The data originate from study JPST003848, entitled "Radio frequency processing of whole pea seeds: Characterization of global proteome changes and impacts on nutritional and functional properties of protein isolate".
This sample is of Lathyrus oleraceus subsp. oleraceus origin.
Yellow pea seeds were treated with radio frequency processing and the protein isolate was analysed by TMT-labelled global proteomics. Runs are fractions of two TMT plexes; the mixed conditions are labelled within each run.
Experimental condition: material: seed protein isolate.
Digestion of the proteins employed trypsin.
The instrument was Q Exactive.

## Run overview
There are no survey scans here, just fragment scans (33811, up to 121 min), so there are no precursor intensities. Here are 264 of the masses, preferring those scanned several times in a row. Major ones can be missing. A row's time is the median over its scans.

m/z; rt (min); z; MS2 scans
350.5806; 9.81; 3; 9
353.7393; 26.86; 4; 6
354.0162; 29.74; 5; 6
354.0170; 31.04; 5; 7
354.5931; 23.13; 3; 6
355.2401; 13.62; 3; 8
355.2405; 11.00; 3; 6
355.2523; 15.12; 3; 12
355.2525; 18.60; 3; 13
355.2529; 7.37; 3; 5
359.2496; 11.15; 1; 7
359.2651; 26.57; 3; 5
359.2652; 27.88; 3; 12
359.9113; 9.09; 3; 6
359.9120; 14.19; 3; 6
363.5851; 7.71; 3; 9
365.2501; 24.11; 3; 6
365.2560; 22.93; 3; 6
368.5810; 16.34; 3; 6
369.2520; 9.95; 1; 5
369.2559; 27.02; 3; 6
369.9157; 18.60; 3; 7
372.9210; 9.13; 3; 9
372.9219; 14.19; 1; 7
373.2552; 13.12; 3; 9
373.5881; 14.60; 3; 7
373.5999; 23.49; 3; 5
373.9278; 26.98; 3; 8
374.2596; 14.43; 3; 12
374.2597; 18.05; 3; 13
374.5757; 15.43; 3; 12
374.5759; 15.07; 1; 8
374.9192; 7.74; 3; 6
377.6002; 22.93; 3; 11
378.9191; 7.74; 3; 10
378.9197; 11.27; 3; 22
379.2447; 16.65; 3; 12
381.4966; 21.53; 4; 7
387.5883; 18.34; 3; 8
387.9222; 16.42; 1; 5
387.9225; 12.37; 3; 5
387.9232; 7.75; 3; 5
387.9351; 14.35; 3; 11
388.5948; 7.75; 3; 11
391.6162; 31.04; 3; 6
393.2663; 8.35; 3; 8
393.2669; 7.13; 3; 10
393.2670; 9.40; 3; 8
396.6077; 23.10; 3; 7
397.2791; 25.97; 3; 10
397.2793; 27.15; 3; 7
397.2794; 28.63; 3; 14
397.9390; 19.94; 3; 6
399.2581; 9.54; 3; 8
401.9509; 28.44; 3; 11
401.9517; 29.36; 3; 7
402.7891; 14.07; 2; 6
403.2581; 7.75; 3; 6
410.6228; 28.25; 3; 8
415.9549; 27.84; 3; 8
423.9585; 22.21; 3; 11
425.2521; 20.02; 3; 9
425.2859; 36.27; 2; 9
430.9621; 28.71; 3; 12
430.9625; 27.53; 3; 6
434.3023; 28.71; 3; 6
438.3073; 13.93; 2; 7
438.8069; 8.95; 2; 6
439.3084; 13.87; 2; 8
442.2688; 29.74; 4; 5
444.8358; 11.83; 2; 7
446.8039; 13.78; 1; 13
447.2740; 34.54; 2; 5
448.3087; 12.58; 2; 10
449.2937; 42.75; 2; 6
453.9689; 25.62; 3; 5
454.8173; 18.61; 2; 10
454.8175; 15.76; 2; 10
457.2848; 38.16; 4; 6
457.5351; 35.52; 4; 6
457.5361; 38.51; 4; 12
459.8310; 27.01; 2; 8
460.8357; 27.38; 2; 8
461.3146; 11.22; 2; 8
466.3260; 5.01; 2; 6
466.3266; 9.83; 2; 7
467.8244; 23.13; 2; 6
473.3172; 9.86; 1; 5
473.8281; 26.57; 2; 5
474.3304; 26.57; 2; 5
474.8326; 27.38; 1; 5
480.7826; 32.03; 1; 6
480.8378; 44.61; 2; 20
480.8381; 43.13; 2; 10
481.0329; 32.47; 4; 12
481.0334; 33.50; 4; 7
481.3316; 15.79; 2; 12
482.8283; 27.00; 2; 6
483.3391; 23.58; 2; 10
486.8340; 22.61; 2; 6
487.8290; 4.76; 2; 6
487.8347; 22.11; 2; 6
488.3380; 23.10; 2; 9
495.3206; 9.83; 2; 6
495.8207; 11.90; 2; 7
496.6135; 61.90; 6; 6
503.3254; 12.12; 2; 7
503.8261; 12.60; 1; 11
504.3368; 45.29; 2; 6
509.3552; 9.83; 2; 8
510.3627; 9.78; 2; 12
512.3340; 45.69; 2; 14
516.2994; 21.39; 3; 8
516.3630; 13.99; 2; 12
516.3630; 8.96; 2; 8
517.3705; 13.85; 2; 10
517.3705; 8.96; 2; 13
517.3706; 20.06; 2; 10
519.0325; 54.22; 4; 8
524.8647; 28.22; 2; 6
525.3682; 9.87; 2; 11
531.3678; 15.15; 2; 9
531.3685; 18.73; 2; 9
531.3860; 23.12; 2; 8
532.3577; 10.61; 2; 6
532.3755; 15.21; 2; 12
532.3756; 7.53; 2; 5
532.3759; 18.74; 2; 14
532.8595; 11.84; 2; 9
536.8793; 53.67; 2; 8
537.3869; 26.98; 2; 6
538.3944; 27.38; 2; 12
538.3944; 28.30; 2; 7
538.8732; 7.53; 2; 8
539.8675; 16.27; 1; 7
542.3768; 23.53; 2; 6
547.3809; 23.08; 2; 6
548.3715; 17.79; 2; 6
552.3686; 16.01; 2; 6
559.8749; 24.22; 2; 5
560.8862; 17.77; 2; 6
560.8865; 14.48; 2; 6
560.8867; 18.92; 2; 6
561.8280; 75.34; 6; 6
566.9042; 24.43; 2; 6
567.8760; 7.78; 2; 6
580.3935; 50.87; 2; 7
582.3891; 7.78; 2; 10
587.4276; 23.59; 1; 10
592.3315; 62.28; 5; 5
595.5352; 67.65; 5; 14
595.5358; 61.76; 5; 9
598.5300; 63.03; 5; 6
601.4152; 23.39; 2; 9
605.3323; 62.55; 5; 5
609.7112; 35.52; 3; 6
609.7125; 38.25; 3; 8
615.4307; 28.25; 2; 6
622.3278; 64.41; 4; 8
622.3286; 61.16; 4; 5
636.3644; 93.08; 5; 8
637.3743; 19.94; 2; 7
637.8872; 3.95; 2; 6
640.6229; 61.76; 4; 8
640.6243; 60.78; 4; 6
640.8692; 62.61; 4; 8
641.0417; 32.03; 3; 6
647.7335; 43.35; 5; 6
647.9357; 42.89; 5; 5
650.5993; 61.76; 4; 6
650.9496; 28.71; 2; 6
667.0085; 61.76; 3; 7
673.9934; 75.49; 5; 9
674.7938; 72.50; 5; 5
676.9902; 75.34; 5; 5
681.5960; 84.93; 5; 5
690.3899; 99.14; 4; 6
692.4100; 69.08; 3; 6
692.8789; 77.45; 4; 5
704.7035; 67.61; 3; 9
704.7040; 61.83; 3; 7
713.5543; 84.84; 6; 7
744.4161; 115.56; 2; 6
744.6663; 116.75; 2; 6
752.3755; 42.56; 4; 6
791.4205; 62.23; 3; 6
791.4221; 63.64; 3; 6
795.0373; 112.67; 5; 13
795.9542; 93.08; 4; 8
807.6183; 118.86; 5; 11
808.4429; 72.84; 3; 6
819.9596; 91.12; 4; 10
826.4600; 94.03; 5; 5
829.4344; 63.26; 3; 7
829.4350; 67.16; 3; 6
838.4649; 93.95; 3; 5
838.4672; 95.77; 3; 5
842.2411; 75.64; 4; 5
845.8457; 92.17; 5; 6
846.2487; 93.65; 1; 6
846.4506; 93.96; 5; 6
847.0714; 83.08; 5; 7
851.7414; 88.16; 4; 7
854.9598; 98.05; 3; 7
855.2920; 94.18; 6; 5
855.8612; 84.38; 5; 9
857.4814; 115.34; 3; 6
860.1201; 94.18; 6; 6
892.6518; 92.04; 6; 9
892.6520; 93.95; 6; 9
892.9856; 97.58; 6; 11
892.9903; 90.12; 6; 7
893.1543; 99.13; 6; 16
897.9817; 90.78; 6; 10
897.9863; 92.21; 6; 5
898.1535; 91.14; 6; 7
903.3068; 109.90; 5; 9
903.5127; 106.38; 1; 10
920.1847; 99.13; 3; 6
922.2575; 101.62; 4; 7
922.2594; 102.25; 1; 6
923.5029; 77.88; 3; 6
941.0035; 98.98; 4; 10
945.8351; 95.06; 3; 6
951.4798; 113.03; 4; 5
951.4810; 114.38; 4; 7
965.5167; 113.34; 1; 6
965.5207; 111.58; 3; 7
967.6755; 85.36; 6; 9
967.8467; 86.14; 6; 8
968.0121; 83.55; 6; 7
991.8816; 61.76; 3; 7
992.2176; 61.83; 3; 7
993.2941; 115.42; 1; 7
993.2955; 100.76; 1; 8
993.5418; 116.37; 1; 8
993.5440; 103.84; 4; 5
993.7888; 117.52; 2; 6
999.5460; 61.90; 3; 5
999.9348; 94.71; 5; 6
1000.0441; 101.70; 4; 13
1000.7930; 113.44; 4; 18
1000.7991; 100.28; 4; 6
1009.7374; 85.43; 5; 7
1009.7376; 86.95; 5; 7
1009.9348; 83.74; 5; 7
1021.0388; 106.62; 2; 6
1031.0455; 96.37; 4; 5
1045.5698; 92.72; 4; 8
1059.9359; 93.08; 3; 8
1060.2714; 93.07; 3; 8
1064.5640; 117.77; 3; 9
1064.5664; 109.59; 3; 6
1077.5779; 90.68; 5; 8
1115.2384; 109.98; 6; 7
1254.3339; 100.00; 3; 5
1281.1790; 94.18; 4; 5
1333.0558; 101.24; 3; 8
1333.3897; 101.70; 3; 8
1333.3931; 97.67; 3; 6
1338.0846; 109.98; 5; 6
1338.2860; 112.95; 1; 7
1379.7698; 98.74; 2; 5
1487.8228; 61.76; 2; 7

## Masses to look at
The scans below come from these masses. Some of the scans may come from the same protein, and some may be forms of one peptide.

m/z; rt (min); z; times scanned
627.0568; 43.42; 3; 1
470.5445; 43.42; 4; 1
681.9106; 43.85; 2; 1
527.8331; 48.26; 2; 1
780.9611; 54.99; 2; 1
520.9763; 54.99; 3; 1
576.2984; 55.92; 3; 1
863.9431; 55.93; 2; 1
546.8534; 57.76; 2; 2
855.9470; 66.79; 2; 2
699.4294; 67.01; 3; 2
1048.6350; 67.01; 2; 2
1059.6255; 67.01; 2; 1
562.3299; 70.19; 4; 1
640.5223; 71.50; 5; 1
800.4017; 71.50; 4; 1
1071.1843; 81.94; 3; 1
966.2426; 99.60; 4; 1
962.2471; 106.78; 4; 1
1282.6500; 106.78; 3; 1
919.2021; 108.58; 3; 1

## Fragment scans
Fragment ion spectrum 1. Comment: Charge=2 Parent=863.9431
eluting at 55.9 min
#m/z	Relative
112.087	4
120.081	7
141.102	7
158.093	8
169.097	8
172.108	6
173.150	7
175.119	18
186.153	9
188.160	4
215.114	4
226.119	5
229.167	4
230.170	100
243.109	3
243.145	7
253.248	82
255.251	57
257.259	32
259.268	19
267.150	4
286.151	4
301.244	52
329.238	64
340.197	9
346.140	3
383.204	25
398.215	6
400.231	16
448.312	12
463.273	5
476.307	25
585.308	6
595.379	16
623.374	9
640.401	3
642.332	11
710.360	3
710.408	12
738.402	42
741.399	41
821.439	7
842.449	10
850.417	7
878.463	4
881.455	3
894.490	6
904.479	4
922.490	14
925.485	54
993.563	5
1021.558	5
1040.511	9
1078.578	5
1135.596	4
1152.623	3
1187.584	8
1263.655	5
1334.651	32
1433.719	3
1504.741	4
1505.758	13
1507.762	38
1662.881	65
Matched peaks: 175.119 -> y1+ +R, 400.231 -> y4+ +PAG, 585.308 -> y6+ +GQ, 642.332 -> y7+ +G, 741.399 -> y8+ +V, 842.449 -> y9+ +T, 329.238 -> b1+ +(tmt)-V, 476.307 -> b2+ +F, 623.374 -> b3+ +F, 738.402 -> b4+ +D, 158.093 -> y1-NH3+, 215.114 -> y2-NH3+, 286.151 -> y3-NH3+, 383.204 -> y4-NH3+, 925.485 -> y10-CH4SO+, 1040.511 -> y11-CH4SO+, 1187.584 -> y12-CH4SO+, 1334.651 -> y13-CH4SO+, 821.439 -> b5-CH4SO+, 922.490 -> b6-CH4SO+, 1021.558 -> b7-CH4SO+, 1078.578 -> b8-CH4SO+, 1135.596 -> b9-CH4SO+, 1263.655 -> b10-CH4SO+, 301.244 -> a1+, 448.312 -> a2+, 595.379 -> a3+, 710.408 -> a4+, 226.119 -> int(PAG), 243.109 -> int(GGQ), 112.087 -> Imm-R-NH3, 120.081 -> Imm-F, 230.170 -> tag ion
Shortlist:
1. (tmt)-VFFDM(ox)TVGGQPAGR [0.99]
Source protein: Peptidyl-prolyl cis-trans isomerase (KIW84_074055, A0A9D4VQB0)

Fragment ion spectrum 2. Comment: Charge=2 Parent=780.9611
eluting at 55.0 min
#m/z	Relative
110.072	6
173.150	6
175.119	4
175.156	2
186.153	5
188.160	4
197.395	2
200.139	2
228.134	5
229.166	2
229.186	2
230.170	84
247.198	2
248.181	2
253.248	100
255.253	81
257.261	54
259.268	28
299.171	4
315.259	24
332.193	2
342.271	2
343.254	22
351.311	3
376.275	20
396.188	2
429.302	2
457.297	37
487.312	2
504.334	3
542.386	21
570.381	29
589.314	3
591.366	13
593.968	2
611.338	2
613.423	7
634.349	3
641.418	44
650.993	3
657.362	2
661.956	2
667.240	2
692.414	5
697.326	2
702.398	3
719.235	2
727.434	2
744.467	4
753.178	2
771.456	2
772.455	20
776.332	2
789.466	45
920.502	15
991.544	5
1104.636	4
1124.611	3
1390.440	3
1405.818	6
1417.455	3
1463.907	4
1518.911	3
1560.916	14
Matched peaks: 376.275 -> y1+ +K(tmt), 504.334 -> y2+ +Q, 591.366 -> y3+ +S, 692.414 -> y4+ +T, 789.466 -> y5+ +P, 920.502 -> y6+ +M, 991.544 -> y7+ +A, 1104.636 -> y8+ +L, 343.254 -> b1+ +(tmt)-I, 457.297 -> b2+ +N, 570.381 -> b3+ +L, 641.418 -> b4+ +A, 772.455 -> b5+ +M, 487.312 -> y2-NH3+, 771.456 -> y5-H2O+, 315.259 -> a1+, 429.302 -> a2+, 542.386 -> a3+, 613.423 -> a4+, 744.467 -> a5+, 1560.916 -> p+, 299.171 -> int(NLA), 230.170 -> tag ion
Shortlist:
1. (tmt)-INLAMPTSQK(tmt) [0.99]
Source protein: methylmalonate-semialdehyde dehydrogenase (CoA acylating) (KIW84_072668, A0A9D4VLW2)

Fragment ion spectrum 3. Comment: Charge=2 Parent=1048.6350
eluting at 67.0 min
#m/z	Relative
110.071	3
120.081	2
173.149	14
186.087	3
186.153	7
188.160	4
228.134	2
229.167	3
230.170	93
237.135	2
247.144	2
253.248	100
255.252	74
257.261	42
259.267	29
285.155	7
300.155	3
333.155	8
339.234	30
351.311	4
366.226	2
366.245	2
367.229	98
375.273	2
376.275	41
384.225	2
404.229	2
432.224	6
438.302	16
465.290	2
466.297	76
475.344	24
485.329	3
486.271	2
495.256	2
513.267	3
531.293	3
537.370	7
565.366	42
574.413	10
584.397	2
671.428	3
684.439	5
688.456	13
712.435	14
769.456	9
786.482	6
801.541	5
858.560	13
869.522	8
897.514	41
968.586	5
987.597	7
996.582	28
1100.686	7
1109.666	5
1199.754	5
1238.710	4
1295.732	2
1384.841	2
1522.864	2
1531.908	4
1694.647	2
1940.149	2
Matched peaks: 376.275 -> y1+ +K(tmt), 475.344 -> y2+ +V, 574.413 -> y3+ +V, 688.456 -> y4+ +N, 801.541 -> y5+ +L, 858.560 -> y6+ +G, 987.597 -> y7+ +E, 1100.686 -> y8+ +I, 1199.754 -> y9+ +V, 1384.841 -> y11+ +GQ, 1531.908 -> y12+ +F, 367.229 -> b1+ +(tmt)-H, 466.297 -> b2+ +V, 565.366 -> b3+ +V, 712.435 -> b4+ +F, 769.456 -> b5+ +G, 897.514 -> b6+ +Q, 996.582 -> b7+ +V, 1109.666 -> b8+ +I, 1238.710 -> b9+ +E, 1295.732 -> b10+ +G, 1522.864 -> b12+ +LN, 671.428 -> y4-NH3+, 339.234 -> a1+, 438.302 -> a2+, 537.370 -> a3+, 684.439 -> a4+, 869.522 -> a6+, 968.586 -> a7+, 186.087 -> int(GQ), 228.134 -> int(QV), 247.144 -> int(VF), 285.155 -> int(GQV), 300.155 -> int(IEG), 333.155 -> int(FGQ), 384.225 -> int(GLNV), 432.224 -> int(VFGQ), 110.071 -> Imm-H, 120.081 -> Imm-F, 230.170 -> tag ion
Shortlist:
1. (tmt)-HVVFGQVIEGLNVVK(tmt) [0.99]
Source protein: Peptidyl-prolyl cis-trans isomerase (KIW84_074055, A0A9D4VQB0)

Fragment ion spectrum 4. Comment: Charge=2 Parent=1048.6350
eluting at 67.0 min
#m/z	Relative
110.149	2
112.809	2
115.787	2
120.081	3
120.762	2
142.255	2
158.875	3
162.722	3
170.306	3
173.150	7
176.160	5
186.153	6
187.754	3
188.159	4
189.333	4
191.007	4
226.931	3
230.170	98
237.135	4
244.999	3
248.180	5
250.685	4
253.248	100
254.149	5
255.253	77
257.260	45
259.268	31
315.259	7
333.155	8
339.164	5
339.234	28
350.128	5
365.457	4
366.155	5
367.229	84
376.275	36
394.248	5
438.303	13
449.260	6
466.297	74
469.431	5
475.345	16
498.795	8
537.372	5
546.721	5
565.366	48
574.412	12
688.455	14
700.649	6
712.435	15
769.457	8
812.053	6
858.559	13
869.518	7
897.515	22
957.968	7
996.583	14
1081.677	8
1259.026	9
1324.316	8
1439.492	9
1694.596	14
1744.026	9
The same precursor as scan 3 and at about the same time. The peaks in common include that scan's b5+, b6+, b7+, y1+, y2+, y3+, y4+ and y6+.
Matched peaks: 376.275 -> y1+ +K(tmt), 475.345 -> y2+ +V, 574.412 -> y3+ +V, 688.455 -> y4+ +N, 858.559 -> y6+ +GL, 367.229 -> b1+ +(tmt)-H, 466.297 -> b2+ +V, 565.366 -> b3+ +V, 712.435 -> b4+ +F, 769.457 -> b5+ +G, 897.515 -> b6+ +Q, 996.583 -> b7+ +V, 498.795 -> b7++, 339.234 -> a1+, 438.303 -> a2+, 537.372 -> a3+, 869.518 -> a6+, 333.155 -> int(FGQ), 120.081 -> Imm-F, 230.170 -> tag ion
Shortlist:
1. (tmt)-HVVFGQVIEGLNVVK(tmt) [0.99]
Source protein: Peptidyl-prolyl cis-trans isomerase (KIW84_074055, A0A9D4VQB0)

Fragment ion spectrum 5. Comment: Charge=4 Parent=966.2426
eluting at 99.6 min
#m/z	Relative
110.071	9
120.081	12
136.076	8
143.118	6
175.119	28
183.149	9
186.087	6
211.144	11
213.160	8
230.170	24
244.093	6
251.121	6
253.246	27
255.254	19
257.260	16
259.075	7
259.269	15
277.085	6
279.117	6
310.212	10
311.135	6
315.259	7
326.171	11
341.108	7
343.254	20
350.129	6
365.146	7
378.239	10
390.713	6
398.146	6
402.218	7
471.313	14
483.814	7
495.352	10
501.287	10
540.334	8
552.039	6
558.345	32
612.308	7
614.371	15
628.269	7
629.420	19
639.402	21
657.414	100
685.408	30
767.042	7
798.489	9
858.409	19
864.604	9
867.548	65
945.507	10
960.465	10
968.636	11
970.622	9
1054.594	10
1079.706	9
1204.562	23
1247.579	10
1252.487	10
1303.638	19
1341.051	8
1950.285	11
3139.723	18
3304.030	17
Matched peaks: 175.119 -> y1+ +R, 858.409 -> y7+, 1204.562 -> y11+, 1303.638 -> y12+ +V, 343.254 -> b1+ +(tmt)-I, 471.313 -> b2+ +Q, 558.345 -> b3+ +S, 657.414 -> b4+ +V, 867.548 -> b6+ +PL, 1079.706 -> b8+ +VI, 540.334 -> b3-H2O+, 639.402 -> b4-H2O+, 315.259 -> a1+, 629.420 -> a4+, 183.149 -> int(PL-CO), 186.087 -> int(GQ), 211.144 -> int(PL), 213.160 -> int(LV), 244.093 -> int(DQ), 259.075 -> int(M(ox)E-H2O), 277.085 -> int(M(ox)E), 310.212 -> int(VPL), 365.146 -> int(SNY), 120.081 -> Imm-F, 136.076 -> Imm-Y, 230.170 -> tag ion
Shortlist:
1. (tmt)-IQSVPLVIGQFM(ox)EMVDQNNGIVGSTTGSNYYVR [0.45]
2. (tmt)-IQSVPLVIGQFMEM(ox)VDQNNGIVGSTTGSNYYVR [0.45]
Source protein: 26S proteasome regulatory subunit 6B homolog (KIW84_054213, A0A9D4WV34)

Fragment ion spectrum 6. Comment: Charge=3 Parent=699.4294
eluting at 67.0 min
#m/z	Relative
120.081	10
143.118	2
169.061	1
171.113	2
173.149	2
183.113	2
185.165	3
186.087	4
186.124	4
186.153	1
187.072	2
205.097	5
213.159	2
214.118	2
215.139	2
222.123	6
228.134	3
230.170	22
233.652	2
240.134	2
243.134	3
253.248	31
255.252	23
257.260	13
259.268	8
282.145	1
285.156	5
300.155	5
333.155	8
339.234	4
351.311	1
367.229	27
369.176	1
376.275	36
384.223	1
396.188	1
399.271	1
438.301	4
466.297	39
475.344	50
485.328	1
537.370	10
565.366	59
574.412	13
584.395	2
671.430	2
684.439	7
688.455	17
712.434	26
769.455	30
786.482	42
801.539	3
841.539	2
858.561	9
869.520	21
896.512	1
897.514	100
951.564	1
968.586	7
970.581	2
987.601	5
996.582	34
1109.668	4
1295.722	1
Same neutral mass as scan 3, at another charge and at about the same time. The peaks in common include that scan's b10+, y1+, y2+, y3+, y4+, y5+, y6+ and y7+.
Matched peaks: 376.275 -> y1+ +K(tmt), 475.344 -> y2+ +V, 574.412 -> y3+ +V, 688.455 -> y4+ +N, 801.539 -> y5+ +L, 858.561 -> y6+ +G, 987.601 -> y7+ +E, 367.229 -> b1+ +(tmt)-H, 466.297 -> b2+ +V, 233.652 -> b2++, 565.366 -> b3+ +V, 712.434 -> b4+ +F, 769.455 -> b5+ +G, 897.514 -> b6+ +Q, 996.582 -> b7+ +V, 1109.668 -> b8+ +I, 1295.722 -> b10+ +EG, 671.430 -> y4-NH3+, 841.539 -> y6-NH3+, 970.581 -> y7-NH3+, 339.234 -> a1+, 438.301 -> a2+, 537.370 -> a3+, 684.439 -> a4+, 869.520 -> a6+, 968.586 -> a7+, 143.118 -> int(GL-CO), 169.061 -> int(EG-H2O), 171.113 -> int(GL), 185.165 -> int(VI-CO), 186.087 -> int(GQ), 186.124 -> int(NV-CO), 187.072 -> int(EG), 205.097 -> int(FG), 213.159 -> int(VI), 214.118 -> int(NV), 215.139 -> int(IE-CO), 228.134 -> int(QV), 243.134 -> int(IE), 282.145 -> int(IEG-H2O), 285.156 -> int(GQV), 300.155 -> int(IEG), 333.155 -> int(FGQ), 384.223 -> int(GLNV), 120.081 -> Imm-F, 230.170 -> tag ion
Shortlist:
1. (tmt)-HVVFGQVIEGLNVVK(tmt) [0.99]
Source protein: Peptidyl-prolyl cis-trans isomerase (KIW84_074055, A0A9D4VQB0)

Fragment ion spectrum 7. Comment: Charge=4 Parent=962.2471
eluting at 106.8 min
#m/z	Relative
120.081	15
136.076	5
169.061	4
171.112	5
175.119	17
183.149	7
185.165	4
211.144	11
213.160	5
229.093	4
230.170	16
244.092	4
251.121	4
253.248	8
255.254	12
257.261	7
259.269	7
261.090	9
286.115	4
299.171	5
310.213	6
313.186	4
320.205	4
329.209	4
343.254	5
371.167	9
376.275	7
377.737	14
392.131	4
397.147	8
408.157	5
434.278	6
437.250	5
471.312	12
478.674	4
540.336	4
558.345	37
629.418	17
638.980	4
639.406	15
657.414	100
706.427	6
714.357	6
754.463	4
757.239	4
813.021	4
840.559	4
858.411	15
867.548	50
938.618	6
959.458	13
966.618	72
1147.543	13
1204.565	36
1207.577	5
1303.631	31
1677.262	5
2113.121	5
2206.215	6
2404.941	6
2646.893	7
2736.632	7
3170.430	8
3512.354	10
Matched peaks: 175.119 -> y1+ +R, 437.250 -> y3+ +YV, 714.357 -> y5+ +NY, 858.411 -> y7+ +GS, 959.458 -> y8+ +T, 1147.543 -> y10+ +ST, 1204.565 -> y11+ +G, 1303.631 -> y12+ +V, 343.254 -> b1+ +(tmt)-I, 471.312 -> b2+ +Q, 558.345 -> b3+ +S, 657.414 -> b4+ +V, 754.463 -> b5+ +P, 867.548 -> b6+ +L, 966.618 -> b7+ +V, 540.336 -> b3-H2O+, 639.406 -> b4-H2O+, 629.418 -> a4+, 938.618 -> a7+, 171.112 -> int(IG), 183.149 -> int(PL-CO), 185.165 -> int(LV-CO), 211.144 -> int(PL), 213.160 -> int(LV), 229.093 -> int(NN), 244.092 -> int(DQ), 261.090 -> int(ME), 286.115 -> int(NNG), 299.171 -> int(IGQ), 310.213 -> int(VPL), 392.131 -> int(MEM), 408.157 -> int(FME), 120.081 -> Imm-F, 136.076 -> Imm-Y, 230.170 -> tag ion
Shortlist:
1. (tmt)-IQSVPLVIGQFMEMVDQNNGIVGSTTGSNYYVR [0.90]
Source protein: 26S proteasome regulatory subunit 6B homolog (KIW84_054213, A0A9D4WV34)

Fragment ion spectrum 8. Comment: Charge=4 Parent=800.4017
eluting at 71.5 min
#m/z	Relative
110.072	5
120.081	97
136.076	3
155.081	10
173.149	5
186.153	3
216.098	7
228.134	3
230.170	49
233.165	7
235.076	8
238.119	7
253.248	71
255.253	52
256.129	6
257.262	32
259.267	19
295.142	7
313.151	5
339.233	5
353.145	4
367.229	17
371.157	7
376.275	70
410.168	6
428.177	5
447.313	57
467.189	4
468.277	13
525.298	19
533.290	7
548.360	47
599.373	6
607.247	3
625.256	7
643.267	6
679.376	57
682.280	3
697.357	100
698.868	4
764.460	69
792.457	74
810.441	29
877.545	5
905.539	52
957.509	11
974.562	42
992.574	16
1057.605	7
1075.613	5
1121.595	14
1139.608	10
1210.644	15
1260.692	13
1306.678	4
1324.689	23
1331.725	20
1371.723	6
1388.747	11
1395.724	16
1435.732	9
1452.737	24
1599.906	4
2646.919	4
Matched peaks: 376.275 -> y1+ +K[+229.1629], 447.313 -> y2+ +A, 548.360 -> y3+ +T, 697.357 -> y4+ +C[+45.9877], 810.441 -> y5+ +I, 957.509 -> y6+ +F, 367.229 -> b1+ +[+229.1629]-H, 468.277 -> b2+ +T, 525.298 -> b3+ +G, 679.376 -> b5+ +PG, 792.457 -> b6+ +I, 905.539 -> b7+ +L, 992.574 -> b8+ +S, 1139.608 -> b9+ +M[+15.9949], 1210.644 -> b10+ +A, 1324.689 -> b11+ +N, 1395.724 -> b12+ +A, 1452.737 -> b13+ +G, 974.562 -> b8-H2O+, 1075.613 -> b9-CH4SO+, 1121.595 -> b9-H2O+, 1260.692 -> b11-CH4SO+, 1306.678 -> b11-H2O+, 1331.725 -> b12-CH4SO+, 1388.747 -> b13-CH4SO+, 1435.732 -> b13-NH3+, 339.233 -> a1+, 764.460 -> a6+, 877.545 -> a7+, 155.081 -> int(GP), 216.098 -> int(SQ), 235.076 -> int(SM[+15.9949]), 238.119 -> int(TGP-H2O), 256.129 -> int(TGP), 295.142 -> int(FF), 313.151 -> int(TGPG), 371.157 -> int(PGTN[+0.9840]), 428.177 -> int(PGTN[+0.9840]G), 110.072 -> Imm-H, 120.081 -> Imm-F, 230.170 -> tag ion
Shortlist:
1. [+229.1629]-HTGPGILSM[+15.9949]ANAGPGTN[+0.9840]GSQFFIC[+45.9877]TAK[+229.1629] [0.80]
2. [+229.1629]-HTGPGILSM[+15.9949]ANAGPGTNGSQFFIC[+45.9877]TAK[+229.1629] via the M+1 peak [0.05]
3. something else [0.15]
Source protein: Peptidyl-prolyl cis-trans isomerase (KIW84_074055, A0A9D4VQB0)

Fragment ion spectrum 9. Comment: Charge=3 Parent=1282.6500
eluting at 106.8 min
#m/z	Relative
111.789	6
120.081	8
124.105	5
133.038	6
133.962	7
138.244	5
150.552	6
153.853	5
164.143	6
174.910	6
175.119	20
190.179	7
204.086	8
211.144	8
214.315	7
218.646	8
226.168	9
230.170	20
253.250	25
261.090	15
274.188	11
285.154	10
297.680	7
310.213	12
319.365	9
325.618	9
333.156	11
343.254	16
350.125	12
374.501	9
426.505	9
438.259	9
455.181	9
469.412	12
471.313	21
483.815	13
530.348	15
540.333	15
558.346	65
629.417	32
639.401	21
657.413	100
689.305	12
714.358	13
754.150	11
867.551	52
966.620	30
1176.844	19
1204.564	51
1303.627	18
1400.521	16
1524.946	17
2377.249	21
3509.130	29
Same neutral mass as scan 7, in a different charge state and at about the same time. Shared peaks include that scan's b3+, b4+, b6+, b7+, y1+, y5+, y11+ and y12+.
Matched peaks: 175.119 -> y1+ +R, 274.188 -> y2+ +V, 714.358 -> y5+ +NYY, 1204.564 -> y11+, 1303.627 -> y12+ +V, 343.254 -> b1+ +(tmt)-I, 471.313 -> b2+ +Q, 558.346 -> b3+ +S, 657.413 -> b4+ +V, 867.551 -> b6+ +PL, 966.620 -> b7+ +V, 540.333 -> b3-H2O+, 639.401 -> b4-H2O+, 530.348 -> a3+, 629.417 -> a4+, 211.144 -> int(PL), 261.090 -> int(ME), 285.154 -> int(NGI), 310.213 -> int(VPL), 333.156 -> int(GQF), 120.081 -> Imm-F, 230.170 -> tag ion
Shortlist:
1. (tmt)-IQSVPLVIGQFMEMVDQNNGIVGSTTGSNYYVR [0.90]
Source protein: 26S proteasome regulatory subunit 6B homolog (KIW84_054213, A0A9D4WV34)

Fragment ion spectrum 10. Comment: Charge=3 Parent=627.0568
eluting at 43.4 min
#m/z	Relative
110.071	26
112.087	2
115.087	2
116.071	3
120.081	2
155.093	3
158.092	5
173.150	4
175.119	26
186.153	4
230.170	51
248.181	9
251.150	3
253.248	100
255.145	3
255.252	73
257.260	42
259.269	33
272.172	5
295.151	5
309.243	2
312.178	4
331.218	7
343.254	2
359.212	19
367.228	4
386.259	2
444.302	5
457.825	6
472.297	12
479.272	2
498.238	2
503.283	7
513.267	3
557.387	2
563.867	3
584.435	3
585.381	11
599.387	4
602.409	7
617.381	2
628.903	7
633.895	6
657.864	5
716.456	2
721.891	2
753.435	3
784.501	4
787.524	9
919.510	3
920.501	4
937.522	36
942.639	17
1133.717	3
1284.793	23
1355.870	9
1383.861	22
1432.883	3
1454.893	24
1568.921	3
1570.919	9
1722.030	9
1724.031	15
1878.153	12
Matched peaks: 175.119 -> y1+ +R, 312.178 -> y2+ +H, 753.435 -> y7+, 937.522 -> y9+ +PS, 359.212 -> b1+ +(tmt)-E, 472.297 -> b2+ +L, 585.381 -> b3+ +L, 942.639 -> b4+ +K(tmt), 563.867 -> b6++ +PS, 599.387 -> b7++ +A, 1284.793 -> b8+ +S, 1383.861 -> b9+ +V, 1454.893 -> b10+ +A, 784.501 -> b11++ +L, 158.092 -> y1-NH3+, 295.151 -> y2-NH3+, 479.272 -> y4-NH3+, 919.510 -> y9-H2O+, 920.501 -> y9-NH3+, 633.895 -> b8-H2O++, 331.218 -> a1+, 444.302 -> a2+, 557.387 -> a3+, 1355.870 -> a9+, 513.267 -> int(PSASVA), 584.435 -> int(LLK(tmt)), 110.071 -> Imm-H, 112.087 -> Imm-R-NH3, 230.170 -> tag ion
Shortlist:
1. (tmt)-ELLK(tmt)PSASVALHR [0.99]
Source protein: 26S proteasome regulatory subunit 6B homolog (KIW84_054213, A0A9D4WV34)

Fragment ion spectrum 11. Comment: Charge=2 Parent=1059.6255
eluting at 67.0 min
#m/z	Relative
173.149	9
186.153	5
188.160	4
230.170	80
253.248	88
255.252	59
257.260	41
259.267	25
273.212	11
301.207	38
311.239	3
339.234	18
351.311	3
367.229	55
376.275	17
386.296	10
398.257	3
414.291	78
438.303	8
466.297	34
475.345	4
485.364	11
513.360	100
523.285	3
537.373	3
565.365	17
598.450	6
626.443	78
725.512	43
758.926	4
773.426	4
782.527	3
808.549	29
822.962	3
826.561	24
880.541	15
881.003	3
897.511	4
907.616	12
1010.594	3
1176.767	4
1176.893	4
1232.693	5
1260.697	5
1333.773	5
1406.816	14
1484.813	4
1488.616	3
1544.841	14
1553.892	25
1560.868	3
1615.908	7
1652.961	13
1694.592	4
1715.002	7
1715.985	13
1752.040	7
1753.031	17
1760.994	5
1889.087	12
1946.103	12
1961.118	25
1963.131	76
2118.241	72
Relative to scan 6, this peptide measures about 21.97 Da heavier. Shared peaks include that scan's b1+, b2+, b3+, b6+, y1+ and y2+.
Matched peaks: 376.275 -> y1+ +K(tmt), 475.345 -> y2+ +V, 1406.816 -> y11+, 1553.892 -> y12+ +F, 1652.961 -> y13+ +V, 1752.040 -> y14+ +V, 367.229 -> b1+ +(tmt)-H, 466.297 -> b2+ +V, 565.365 -> b3+ +V, 897.511 -> b6+ +FGQ, 1260.697 -> b9+ +VIE(na), 1544.841 -> b12+ +GLN, 339.234 -> a1+, 438.303 -> a2+, 537.373 -> a3+, 1232.693 -> a9+, 2118.241 -> p+, 230.170 -> tag ion
Shortlist:
1. (tmt)-HVVFGQVIEGLNVVK(tmt) with a sodium ion in place of a proton (+21.982 Da); the site is not settled [0.90]
Source protein: Peptidyl-prolyl cis-trans isomerase (KIW84_074055, A0A9D4VQB0)

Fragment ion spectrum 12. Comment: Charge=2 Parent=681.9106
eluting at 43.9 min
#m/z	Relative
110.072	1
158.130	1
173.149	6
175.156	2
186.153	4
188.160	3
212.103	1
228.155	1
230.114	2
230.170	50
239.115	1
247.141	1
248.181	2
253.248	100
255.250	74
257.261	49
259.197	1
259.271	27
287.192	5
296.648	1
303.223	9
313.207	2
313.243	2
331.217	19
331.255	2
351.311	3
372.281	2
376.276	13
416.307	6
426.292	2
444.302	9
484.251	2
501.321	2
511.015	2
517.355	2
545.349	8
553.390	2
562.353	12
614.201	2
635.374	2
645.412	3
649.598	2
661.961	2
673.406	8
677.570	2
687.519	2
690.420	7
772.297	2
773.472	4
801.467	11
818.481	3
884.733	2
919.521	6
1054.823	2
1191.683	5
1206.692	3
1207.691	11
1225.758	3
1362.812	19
Matched peaks: 376.276 -> y1+ +K(tmt), 562.353 -> y2+ +W, 690.420 -> y3+ +Q, 919.521 -> y5+ +TQ, 331.217 -> b1+ +(tmt)-T, 444.302 -> b2+ +I, 545.349 -> b3+ +T, 673.406 -> b4+ +Q, 801.467 -> b5+ +Q, 426.292 -> b2-H2O+, 303.223 -> a1+, 416.307 -> a2+, 517.355 -> a3+, 645.412 -> a4+, 773.472 -> a5+, 1362.812 -> p+, 230.170 -> tag ion
Shortlist:
1. (tmt)-TITQQWK(tmt) [0.99]
Source protein: methylmalonate-semialdehyde dehydrogenase (CoA acylating) (KIW84_072668, A0A9D4VLW2)

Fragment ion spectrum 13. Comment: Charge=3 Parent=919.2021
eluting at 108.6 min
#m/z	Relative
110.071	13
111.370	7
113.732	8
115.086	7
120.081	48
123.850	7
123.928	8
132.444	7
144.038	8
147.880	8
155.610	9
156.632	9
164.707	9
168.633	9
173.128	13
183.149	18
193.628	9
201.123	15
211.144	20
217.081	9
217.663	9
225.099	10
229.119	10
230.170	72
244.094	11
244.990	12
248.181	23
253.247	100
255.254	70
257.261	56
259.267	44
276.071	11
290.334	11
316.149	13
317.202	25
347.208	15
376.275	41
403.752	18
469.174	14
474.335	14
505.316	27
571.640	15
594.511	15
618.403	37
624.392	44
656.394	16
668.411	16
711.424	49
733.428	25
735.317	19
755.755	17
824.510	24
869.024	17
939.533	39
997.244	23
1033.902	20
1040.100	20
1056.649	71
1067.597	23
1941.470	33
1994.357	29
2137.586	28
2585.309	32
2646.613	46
Matched peaks: 376.275 -> y1+ +K(tmt), 505.316 -> y2+ +E, 618.403 -> y3+ +L, 733.428 -> y4+ +D, 1056.649 -> y7+ +PLL, 317.202 -> b1+ +(tmt)-S, 624.392 -> b4+ +PPL, 711.424 -> b5+ +S, 824.510 -> b6+ +L, 939.533 -> b7+ +D, 1067.597 -> b8+ +Q, 316.149 -> int(SLD), 120.081 -> Imm-F, 230.170 -> tag ion
Shortlist:
1. (tmt)-SPPLSLDQFISITAPLLDLEK(tmt) [0.99]
Source protein: DNA helicase (KIW84_032449, A0A9D5B1P7)

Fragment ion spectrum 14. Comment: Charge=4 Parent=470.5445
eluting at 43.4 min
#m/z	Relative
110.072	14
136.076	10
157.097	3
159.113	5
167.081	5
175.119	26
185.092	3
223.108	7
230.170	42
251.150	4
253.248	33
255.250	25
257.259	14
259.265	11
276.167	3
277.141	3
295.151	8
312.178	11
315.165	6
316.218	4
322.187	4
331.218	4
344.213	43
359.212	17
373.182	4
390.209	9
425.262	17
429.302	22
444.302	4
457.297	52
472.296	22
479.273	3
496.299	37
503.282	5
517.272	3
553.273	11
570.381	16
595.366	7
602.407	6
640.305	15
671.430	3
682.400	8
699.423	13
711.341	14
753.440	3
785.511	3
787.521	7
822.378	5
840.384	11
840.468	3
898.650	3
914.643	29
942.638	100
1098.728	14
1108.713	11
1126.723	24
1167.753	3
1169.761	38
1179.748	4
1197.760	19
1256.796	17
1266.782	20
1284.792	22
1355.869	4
Same neutral mass as scan 10, at another charge and at about the same time. Recurring here: scan 10's b1+, b2+, b4+, b8+, y1+, y2+ and y7+.
Matched peaks: 175.119 -> y1+ +R, 312.178 -> y2+ +H, 425.262 -> y3+ +L, 496.299 -> y4+ +A, 595.366 -> y5+ +V, 682.400 -> y6+ +S, 753.440 -> y7+ +A, 840.468 -> y8+ +S, 359.212 -> b1+ +(tmt)-E, 472.296 -> b2+ +L, 942.638 -> b4+ +LK(tmt), 1126.723 -> b6+ +PS, 1197.760 -> b7+ +A, 1284.792 -> b8+ +S, 295.151 -> y2-NH3+, 479.273 -> y4-NH3+, 1108.713 -> b6-H2O+, 1179.748 -> b7-H2O+, 1266.782 -> b8-H2O+, 331.218 -> a1+, 444.302 -> a2+, 914.643 -> a4+, 1098.728 -> a6+, 1169.761 -> a7+, 1256.796 -> a8+, 157.097 -> int(PS-CO), 167.081 -> int(PS-H2O), 185.092 -> int(PS), 251.150 -> int(LH), 322.187 -> int(ALH), 110.072 -> Imm-H, 230.170 -> tag ion
Shortlist:
1. (tmt)-ELLK(tmt)PSASVALHR [0.99]
Source protein: 26S proteasome regulatory subunit 6B homolog (KIW84_054213, A0A9D4WV34)
Likely co-fragmented peptide: (tmt)-NILEASYNTR/3 at m/z 470.59, with 276.167 -> y2+, 390.209 -> y3+, 457.297 -> b2+, 553.273 -> y4+, 570.381 -> b3+, 640.305 -> y5+, 699.423 -> b4+, 711.341 -> y6+, 840.384 -> y7+

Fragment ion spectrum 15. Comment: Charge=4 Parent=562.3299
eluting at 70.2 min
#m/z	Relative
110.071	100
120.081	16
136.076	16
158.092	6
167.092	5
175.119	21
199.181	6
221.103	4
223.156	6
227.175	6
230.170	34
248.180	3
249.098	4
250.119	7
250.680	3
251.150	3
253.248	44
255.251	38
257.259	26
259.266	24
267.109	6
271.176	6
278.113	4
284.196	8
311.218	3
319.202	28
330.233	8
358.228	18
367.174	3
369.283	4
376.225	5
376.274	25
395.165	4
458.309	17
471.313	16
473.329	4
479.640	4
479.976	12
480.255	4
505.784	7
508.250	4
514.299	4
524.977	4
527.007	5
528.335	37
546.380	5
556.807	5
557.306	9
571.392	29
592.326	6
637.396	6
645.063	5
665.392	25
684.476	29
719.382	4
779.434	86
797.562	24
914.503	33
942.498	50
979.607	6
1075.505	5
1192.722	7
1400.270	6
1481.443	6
Matched peaks: 175.119 -> y1+ +R, 458.309 -> y4+ +GLL, 571.392 -> y5+ +L, 684.476 -> y6+ +L, 797.562 -> y7+ +L, 358.228 -> b1+ +(tmt)-Q, 471.313 -> b2+ +L, 528.335 -> b3+ +G, 665.392 -> b4+ +H, 779.434 -> b5+ +N, 942.498 -> b6+ +Y, 556.807 -> b8++ +IG, 592.326 -> b9++ +A, 158.092 -> y1-NH3+, 271.176 -> y2-NH3+, 914.503 -> b15-H2O++, 330.233 -> a1+, 637.396 -> a4+, 199.181 -> int(LL-CO), 223.156 -> int(HL-CO), 227.175 -> int(LL), 249.098 -> int(EH-H2O), 250.119 -> int(NY-CO), 251.150 -> int(HL), 267.109 -> int(EH), 278.113 -> int(NY), 284.196 -> int(LLG), 395.165 -> int(GAEH), 110.071 -> Imm-H, 136.076 -> Imm-Y, 230.170 -> tag ion
Shortlist:
1. (tmt)-QLGHNYIGAEHLLLGLLR [0.99]
Source protein: Uncharacterized protein (KIW84_071019, A0A9D4VH92)

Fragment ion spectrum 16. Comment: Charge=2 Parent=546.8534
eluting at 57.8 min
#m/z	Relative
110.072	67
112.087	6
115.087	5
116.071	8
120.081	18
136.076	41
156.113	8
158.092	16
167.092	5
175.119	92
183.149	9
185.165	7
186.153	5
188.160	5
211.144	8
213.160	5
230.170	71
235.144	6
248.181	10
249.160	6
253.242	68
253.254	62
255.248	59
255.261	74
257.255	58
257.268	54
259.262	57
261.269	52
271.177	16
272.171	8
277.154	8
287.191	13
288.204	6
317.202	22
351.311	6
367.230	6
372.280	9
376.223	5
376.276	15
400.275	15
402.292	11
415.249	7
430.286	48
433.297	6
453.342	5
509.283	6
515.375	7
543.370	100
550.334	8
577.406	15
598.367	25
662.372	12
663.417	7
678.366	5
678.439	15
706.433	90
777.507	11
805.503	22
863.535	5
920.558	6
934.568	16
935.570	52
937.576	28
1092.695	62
Matched peaks: none made
Shortlist: unknown

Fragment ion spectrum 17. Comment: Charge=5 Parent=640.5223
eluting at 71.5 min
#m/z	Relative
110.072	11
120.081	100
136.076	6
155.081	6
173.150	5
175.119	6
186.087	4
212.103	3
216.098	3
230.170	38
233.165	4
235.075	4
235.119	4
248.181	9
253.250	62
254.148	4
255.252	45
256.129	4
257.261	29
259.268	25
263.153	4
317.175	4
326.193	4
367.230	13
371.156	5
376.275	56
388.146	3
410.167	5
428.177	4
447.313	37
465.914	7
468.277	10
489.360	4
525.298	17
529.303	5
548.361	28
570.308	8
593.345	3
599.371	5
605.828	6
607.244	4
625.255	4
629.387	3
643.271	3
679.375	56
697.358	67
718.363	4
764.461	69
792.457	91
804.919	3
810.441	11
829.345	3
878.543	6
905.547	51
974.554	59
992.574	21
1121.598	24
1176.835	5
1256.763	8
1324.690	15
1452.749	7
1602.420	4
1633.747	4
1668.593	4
Matched peaks: 376.275 -> y1+ +K[+229.1629], 447.313 -> y2+ +A, 548.361 -> y3+ +T, 697.358 -> y4+ +C[+45.9877], 810.441 -> y5+ +I, 367.230 -> b1+ +[+229.1629]-H, 468.277 -> b2+ +T, 525.298 -> b3+ +G, 263.153 -> b3++, 679.375 -> b5+ +PG, 792.457 -> b6+ +I, 905.547 -> b7+ +L, 992.574 -> b8+ +S, 570.308 -> b9++ +M[+15.9949], 605.828 -> b10++ +A, 1324.690 -> b11+ +N, 1452.749 -> b13+ +AG, 254.148 -> b3-H2O++, 974.554 -> b8-H2O+, 1121.598 -> b9-H2O+, 718.363 -> b13-NH3++, 764.461 -> a6+, 155.081 -> int(GP), 186.087 -> int(AN), 212.103 -> int(GPG), 216.098 -> int(SQ), 235.075 -> int(SM[+15.9949]), 256.129 -> int(TGP), 371.156 -> int(PGTN[+0.9840]), 388.146 -> int(N[+0.9840]GSQ), 428.177 -> int(PGTN[+0.9840]G), 110.072 -> Imm-H, 120.081 -> Imm-F, 230.170 -> tag ion
Shortlist:
1. [+229.1629]-HTGPGILSM[+15.9949]ANAGPGTN[+0.9840]GSQFFIC[+45.9877]TAK[+229.1629] [0.80]
2. something else [0.20]
Source protein: Peptidyl-prolyl cis-trans isomerase (KIW84_074055, A0A9D4VQB0), if the peptide is right

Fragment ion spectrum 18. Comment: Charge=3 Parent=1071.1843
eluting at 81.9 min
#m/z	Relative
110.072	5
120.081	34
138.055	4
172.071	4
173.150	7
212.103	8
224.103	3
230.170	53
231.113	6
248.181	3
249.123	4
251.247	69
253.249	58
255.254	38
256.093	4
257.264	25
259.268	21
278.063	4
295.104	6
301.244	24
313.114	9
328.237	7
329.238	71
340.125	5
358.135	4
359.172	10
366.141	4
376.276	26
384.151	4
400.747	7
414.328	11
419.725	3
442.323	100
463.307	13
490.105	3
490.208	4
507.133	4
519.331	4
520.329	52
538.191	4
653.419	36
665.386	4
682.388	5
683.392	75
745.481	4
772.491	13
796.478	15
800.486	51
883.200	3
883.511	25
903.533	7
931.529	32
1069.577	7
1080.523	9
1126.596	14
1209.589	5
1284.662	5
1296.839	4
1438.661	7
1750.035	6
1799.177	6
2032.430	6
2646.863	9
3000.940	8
Matched peaks: 376.276 -> y1+ +K[+229.1629], 463.307 -> y2+ +S, 520.329 -> y3+ +G, 683.392 -> y4+ +Y, 796.478 -> y5+ +I, 883.511 -> y6+ +S, 1069.577 -> y8+ +GE, 1126.596 -> y9+ +G, 1284.662 -> y11+ +GT, 329.238 -> b1+ +[+229.1629]-V, 442.323 -> b2+ +I, 653.419 -> b4+ +PN, 800.486 -> b5+ +F, 931.529 -> b6+ +M, 1080.523 -> b7+ +C[+45.9877], 665.386 -> y4-H2O+, 301.244 -> a1+, 414.328 -> a2+, 772.491 -> a5+, 903.533 -> a6+, 172.071 -> int(GN), 212.103 -> int(PN), 231.113 -> int(FT-H2O), 249.123 -> int(FT), 278.063 -> int(C[+45.9877]Q), 358.135 -> int(QGGD), 359.172 -> int(PNF), 120.081 -> Imm-F, 230.170 -> tag ion
Shortlist:
1. [+229.1629]-VIPNFMC[+45.9877]QGGDFTAGNGTGGESIYGSK[+229.1629] [0.90]
Source protein: Peptidyl-prolyl cis-trans isomerase (KIW84_074055, A0A9D4VQB0)

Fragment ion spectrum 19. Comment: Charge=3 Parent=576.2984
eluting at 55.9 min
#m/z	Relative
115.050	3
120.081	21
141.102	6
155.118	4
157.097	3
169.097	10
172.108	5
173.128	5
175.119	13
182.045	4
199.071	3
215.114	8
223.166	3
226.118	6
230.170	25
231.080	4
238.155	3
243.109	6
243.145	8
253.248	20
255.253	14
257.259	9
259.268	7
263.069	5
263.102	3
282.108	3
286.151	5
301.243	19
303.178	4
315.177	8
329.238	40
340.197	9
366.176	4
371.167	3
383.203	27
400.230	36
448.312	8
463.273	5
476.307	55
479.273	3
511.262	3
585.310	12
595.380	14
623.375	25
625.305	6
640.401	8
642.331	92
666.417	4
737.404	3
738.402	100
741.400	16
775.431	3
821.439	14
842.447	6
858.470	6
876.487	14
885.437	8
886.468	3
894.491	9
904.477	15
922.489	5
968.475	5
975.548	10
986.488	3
The same neutral mass as scan 1, at another charge and at about the same time. Recurring here: scan 1's b3+, b4+, y1+, y4+, y6+, y7+, y8+ and y9+.
Matched peaks: 175.119 -> y1+ +R, 303.178 -> y3+ +AG, 400.230 -> y4+ +P, 585.310 -> y6+ +GQ, 642.331 -> y7+ +G, 741.400 -> y8+ +V, 842.447 -> y9+ +T, 329.238 -> b1+ +(tmt)-V, 476.307 -> b2+ +F, 623.375 -> b3+ +F, 738.402 -> b4+ +D, 885.437 -> b5+ +M(ox), 986.488 -> b6+ +T, 215.114 -> y2-NH3+, 286.151 -> y3-NH3+, 383.203 -> y4-NH3+, 511.262 -> y5-NH3+, 625.305 -> y7-NH3+, 821.439 -> b5-CH4SO+, 922.489 -> b6-CH4SO+, 968.475 -> b6-H2O+, 301.243 -> a1+, 448.312 -> a2+, 595.380 -> a3+, 115.050 -> int(GG), 141.102 -> int(PA-CO), 157.097 -> int(VG), 169.097 -> int(PA), 226.118 -> int(QP), 243.109 -> int(GGQ), 263.069 -> int(DM(ox)), 263.102 -> int(FD), 120.081 -> Imm-F, 230.170 -> tag ion
Shortlist:
1. (tmt)-VFFDM(ox)TVGGQPAGR [0.99]
Source protein: Peptidyl-prolyl cis-trans isomerase (KIW84_074055, A0A9D4VQB0)

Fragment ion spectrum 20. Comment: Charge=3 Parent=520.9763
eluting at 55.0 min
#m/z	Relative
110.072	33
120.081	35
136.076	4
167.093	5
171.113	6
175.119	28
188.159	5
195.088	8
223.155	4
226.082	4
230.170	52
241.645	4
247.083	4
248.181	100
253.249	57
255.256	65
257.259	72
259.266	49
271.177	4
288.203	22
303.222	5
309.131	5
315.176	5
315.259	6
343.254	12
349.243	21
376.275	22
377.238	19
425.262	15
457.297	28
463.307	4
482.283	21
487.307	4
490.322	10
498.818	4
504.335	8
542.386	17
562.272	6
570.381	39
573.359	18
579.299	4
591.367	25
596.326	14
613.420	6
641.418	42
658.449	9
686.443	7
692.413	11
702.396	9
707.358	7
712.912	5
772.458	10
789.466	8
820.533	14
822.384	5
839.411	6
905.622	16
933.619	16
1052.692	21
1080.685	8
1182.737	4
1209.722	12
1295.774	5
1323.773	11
The same neutral mass as scan 2, at another charge and at about the same time. The peaks in common include scan 2's b3+, b4+, b5+, y1+, y2+, y3+, y4+ and y5+.
Matched peaks: 376.275 -> y1+ +K(tmt), 504.335 -> y2+ +Q, 591.367 -> y3+ +S, 692.413 -> y4+ +T, 789.466 -> y5+ +P, 343.254 -> b1+ +(tmt)-I, 457.297 -> b2+ +N, 570.381 -> b3+ +L, 641.418 -> b4+ +A, 772.458 -> b5+ +M, 487.307 -> y2-NH3+, 573.359 -> y3-H2O+, 315.259 -> a1+, 542.386 -> a3+, 613.420 -> a4+, 230.170 -> tag ion
Shortlist:
1. (tmt)-INLAMPTSQK(tmt) [0.99]
Source protein: methylmalonate-semialdehyde dehydrogenase (CoA acylating) (KIW84_072668, A0A9D4VLW2)

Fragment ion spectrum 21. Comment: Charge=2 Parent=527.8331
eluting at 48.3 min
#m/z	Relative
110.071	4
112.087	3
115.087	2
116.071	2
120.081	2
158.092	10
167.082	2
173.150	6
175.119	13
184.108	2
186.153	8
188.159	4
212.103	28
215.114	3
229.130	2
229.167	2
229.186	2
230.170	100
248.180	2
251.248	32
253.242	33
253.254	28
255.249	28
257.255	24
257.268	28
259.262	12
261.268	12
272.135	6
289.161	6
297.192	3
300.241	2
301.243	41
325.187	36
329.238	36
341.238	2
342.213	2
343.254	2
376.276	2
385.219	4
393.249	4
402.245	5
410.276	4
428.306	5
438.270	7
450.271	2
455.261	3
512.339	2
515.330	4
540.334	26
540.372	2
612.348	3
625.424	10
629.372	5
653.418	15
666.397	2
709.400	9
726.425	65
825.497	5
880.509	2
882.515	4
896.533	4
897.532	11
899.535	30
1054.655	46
Matched peaks: 175.119 -> y1+ +R, 289.161 -> y3+ +GG, 402.245 -> y4+ +I, 515.330 -> y5+ +L, 629.372 -> y6+ +N, 726.425 -> y7+ +P, 329.238 -> b1+ +(tmt)-V, 540.334 -> b3+ +PN, 653.418 -> b4+ +L, 158.092 -> y1-NH3+, 215.114 -> y2-NH3+, 272.135 -> y3-NH3+, 385.219 -> y4-NH3+, 612.348 -> y6-NH3+, 709.400 -> y7-NH3+, 301.243 -> a1+, 512.339 -> a3+, 625.424 -> a4+, 1054.655 -> p+, 325.187 -> int(PNL), 438.270 -> int(PNLI), 112.087 -> Imm-R-NH3, 230.170 -> tag ion
Shortlist:
1. (tmt)-VPNLIGGR [0.99]
Source protein: methylmalonate-semialdehyde dehydrogenase (CoA acylating) (KIW84_072668, A0A9D4VLW2)

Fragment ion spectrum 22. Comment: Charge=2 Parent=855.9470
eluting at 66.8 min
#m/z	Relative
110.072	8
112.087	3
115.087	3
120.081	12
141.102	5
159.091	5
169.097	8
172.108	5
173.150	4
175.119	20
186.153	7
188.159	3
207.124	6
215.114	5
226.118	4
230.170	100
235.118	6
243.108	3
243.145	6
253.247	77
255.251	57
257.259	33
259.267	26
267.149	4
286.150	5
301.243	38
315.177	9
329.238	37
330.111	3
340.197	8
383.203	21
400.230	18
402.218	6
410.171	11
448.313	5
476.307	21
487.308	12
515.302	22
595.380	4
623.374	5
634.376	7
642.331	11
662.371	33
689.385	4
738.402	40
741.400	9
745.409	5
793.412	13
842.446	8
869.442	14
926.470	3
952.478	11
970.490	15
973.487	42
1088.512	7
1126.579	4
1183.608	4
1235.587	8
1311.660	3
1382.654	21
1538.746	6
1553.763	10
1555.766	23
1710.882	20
Relative to scan 1, this peptide measures about 15.99 Da lighter. The peaks in common include that scan's b2+, b3+, b4+, y1+, y4+, y7+, y8+ and y9+.
Matched peaks: 175.119 -> y1+ +R, 400.230 -> y4+ +PAG, 642.331 -> y7+ +GGQ, 741.400 -> y8+ +V, 842.446 -> y9+ +T, 973.487 -> y10+ +M, 1088.512 -> y11+ +D, 1235.587 -> y12+ +F, 1382.654 -> y13+ +F, 329.238 -> b1+ +(tmt)-V, 476.307 -> b2+ +F, 623.374 -> b3+ +F, 738.402 -> b4+ +D, 869.442 -> b5+ +M, 970.490 -> b6+ +T, 1126.579 -> b8+ +VG, 1183.608 -> b9+ +G, 1311.660 -> b10+ +Q, 215.114 -> y2-NH3+, 286.150 -> y3-NH3+, 383.203 -> y4-NH3+, 952.478 -> b6-H2O+, 301.243 -> a1+, 448.313 -> a2+, 595.380 -> a3+, 1710.882 -> p+, 141.102 -> int(PA-CO), 169.097 -> int(PA), 226.118 -> int(QP), 243.108 -> int(GGQ), 410.171 -> int(FFD), 112.087 -> Imm-R-NH3, 120.081 -> Imm-F, 230.170 -> tag ion
Shortlist:
1. (tmt)-VFFDMTVGGQPAGR [0.99]
Source protein: Peptidyl-prolyl cis-trans isomerase (KIW84_074055, A0A9D4VQB0)

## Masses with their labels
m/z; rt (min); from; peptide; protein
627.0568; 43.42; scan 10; (tmt)-ELLK(tmt)PSASVALHR; 26S proteasome regulatory subunit 6B homolog (A0A9D4WV34)
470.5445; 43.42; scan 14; (tmt)-ELLK(tmt)PSASVALHR; 26S proteasome regulatory subunit 6B homolog (A0A9D4WV34)
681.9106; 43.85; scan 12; (tmt)-TITQQWK(tmt); methylmalonate-semialdehyde dehydrogenase (CoA acylating) (A0A9D4VLW2)
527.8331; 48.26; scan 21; (tmt)-VPNLIGGR; methylmalonate-semialdehyde dehydrogenase (CoA acylating) (A0A9D4VLW2)
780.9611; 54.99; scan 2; (tmt)-INLAMPTSQK(tmt); methylmalonate-semialdehyde dehydrogenase (CoA acylating) (A0A9D4VLW2)
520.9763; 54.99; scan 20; (tmt)-INLAMPTSQK(tmt); methylmalonate-semialdehyde dehydrogenase (CoA acylating) (A0A9D4VLW2)
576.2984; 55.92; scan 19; (tmt)-VFFDM(ox)TVGGQPAGR; Peptidyl-prolyl cis-trans isomerase (A0A9D4VQB0)
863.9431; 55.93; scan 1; (tmt)-VFFDM(ox)TVGGQPAGR; Peptidyl-prolyl cis-trans isomerase (A0A9D4VQB0)
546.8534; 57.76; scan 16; unknown; -
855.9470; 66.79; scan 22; (tmt)-VFFDMTVGGQPAGR; Peptidyl-prolyl cis-trans isomerase (A0A9D4VQB0)
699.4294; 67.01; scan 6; (tmt)-HVVFGQVIEGLNVVK(tmt); Peptidyl-prolyl cis-trans isomerase (A0A9D4VQB0)
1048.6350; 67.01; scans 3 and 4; (tmt)-HVVFGQVIEGLNVVK(tmt); Peptidyl-prolyl cis-trans isomerase (A0A9D4VQB0)
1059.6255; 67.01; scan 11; (tmt)-HVVFGQVIEGLNVVK(tmt) with a sodium ion in place of a proton (+21.982 Da); the site is not settled; Peptidyl-prolyl cis-trans isomerase (A0A9D4VQB0)
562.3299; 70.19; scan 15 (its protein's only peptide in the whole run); (tmt)-QLGHNYIGAEHLLLGLLR; Uncharacterized protein (A0A9D4VH92) (rests on one peptide)
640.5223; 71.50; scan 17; [+229.1629]-HTGPGILSM[+15.9949]ANAGPGTN[+0.9840]GSQFFIC[+45.9877]TAK[+229.1629] (uncertain); Peptidyl-prolyl cis-trans isomerase (A0A9D4VQB0), if the peptide is right
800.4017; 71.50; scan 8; [+229.1629]-HTGPGILSM[+15.9949]ANAGPGTN[+0.9840]GSQFFIC[+45.9877]TAK[+229.1629] (uncertain); Peptidyl-prolyl cis-trans isomerase (A0A9D4VQB0)
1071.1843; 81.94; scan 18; [+229.1629]-VIPNFMC[+45.9877]QGGDFTAGNGTGGESIYGSK[+229.1629]; Peptidyl-prolyl cis-trans isomerase (A0A9D4VQB0)
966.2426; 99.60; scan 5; (tmt)-IQSVPLVIGQFM(ox)EMVDQNNGIVGSTTGSNYYVR (site uncertain); 26S proteasome regulatory subunit 6B homolog (A0A9D4WV34)
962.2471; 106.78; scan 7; (tmt)-IQSVPLVIGQFMEMVDQNNGIVGSTTGSNYYVR; 26S proteasome regulatory subunit 6B homolog (A0A9D4WV34)
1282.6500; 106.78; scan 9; (tmt)-IQSVPLVIGQFMEMVDQNNGIVGSTTGSNYYVR; 26S proteasome regulatory subunit 6B homolog (A0A9D4WV34)
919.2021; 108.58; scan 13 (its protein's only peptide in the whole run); (tmt)-SPPLSLDQFISITAPLLDLEK(tmt); DNA helicase (A0A9D5B1P7) (rests on one peptide)

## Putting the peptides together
- Scans 1, 3, 4, 6, 8, 11, 18, 19 and 22: 4 peptides of Peptidyl-prolyl cis-trans isomerase (KIW84_074055, A0A9D4VQB0). These scans cover residues 6-19, 63-89, 99-125 and 133-147 of its 172 residues. Scan 17 may belong here too.
- Scans 2, 12, 20 and 21: 3 peptides of methylmalonate-semialdehyde dehydrogenase (CoA acylating) (KIW84_072668, A0A9D4VLW2). These scans cover residues 75-82, 546-552 and 560-569 of its 570 residues.
- Scans 5, 7, 9, 10 and 14: 2 peptides of 26S proteasome regulatory subunit 6B homolog (KIW84_054213, A0A9D4WV34). These scans cover residues 82-114 and 122-134 of its 418 residues.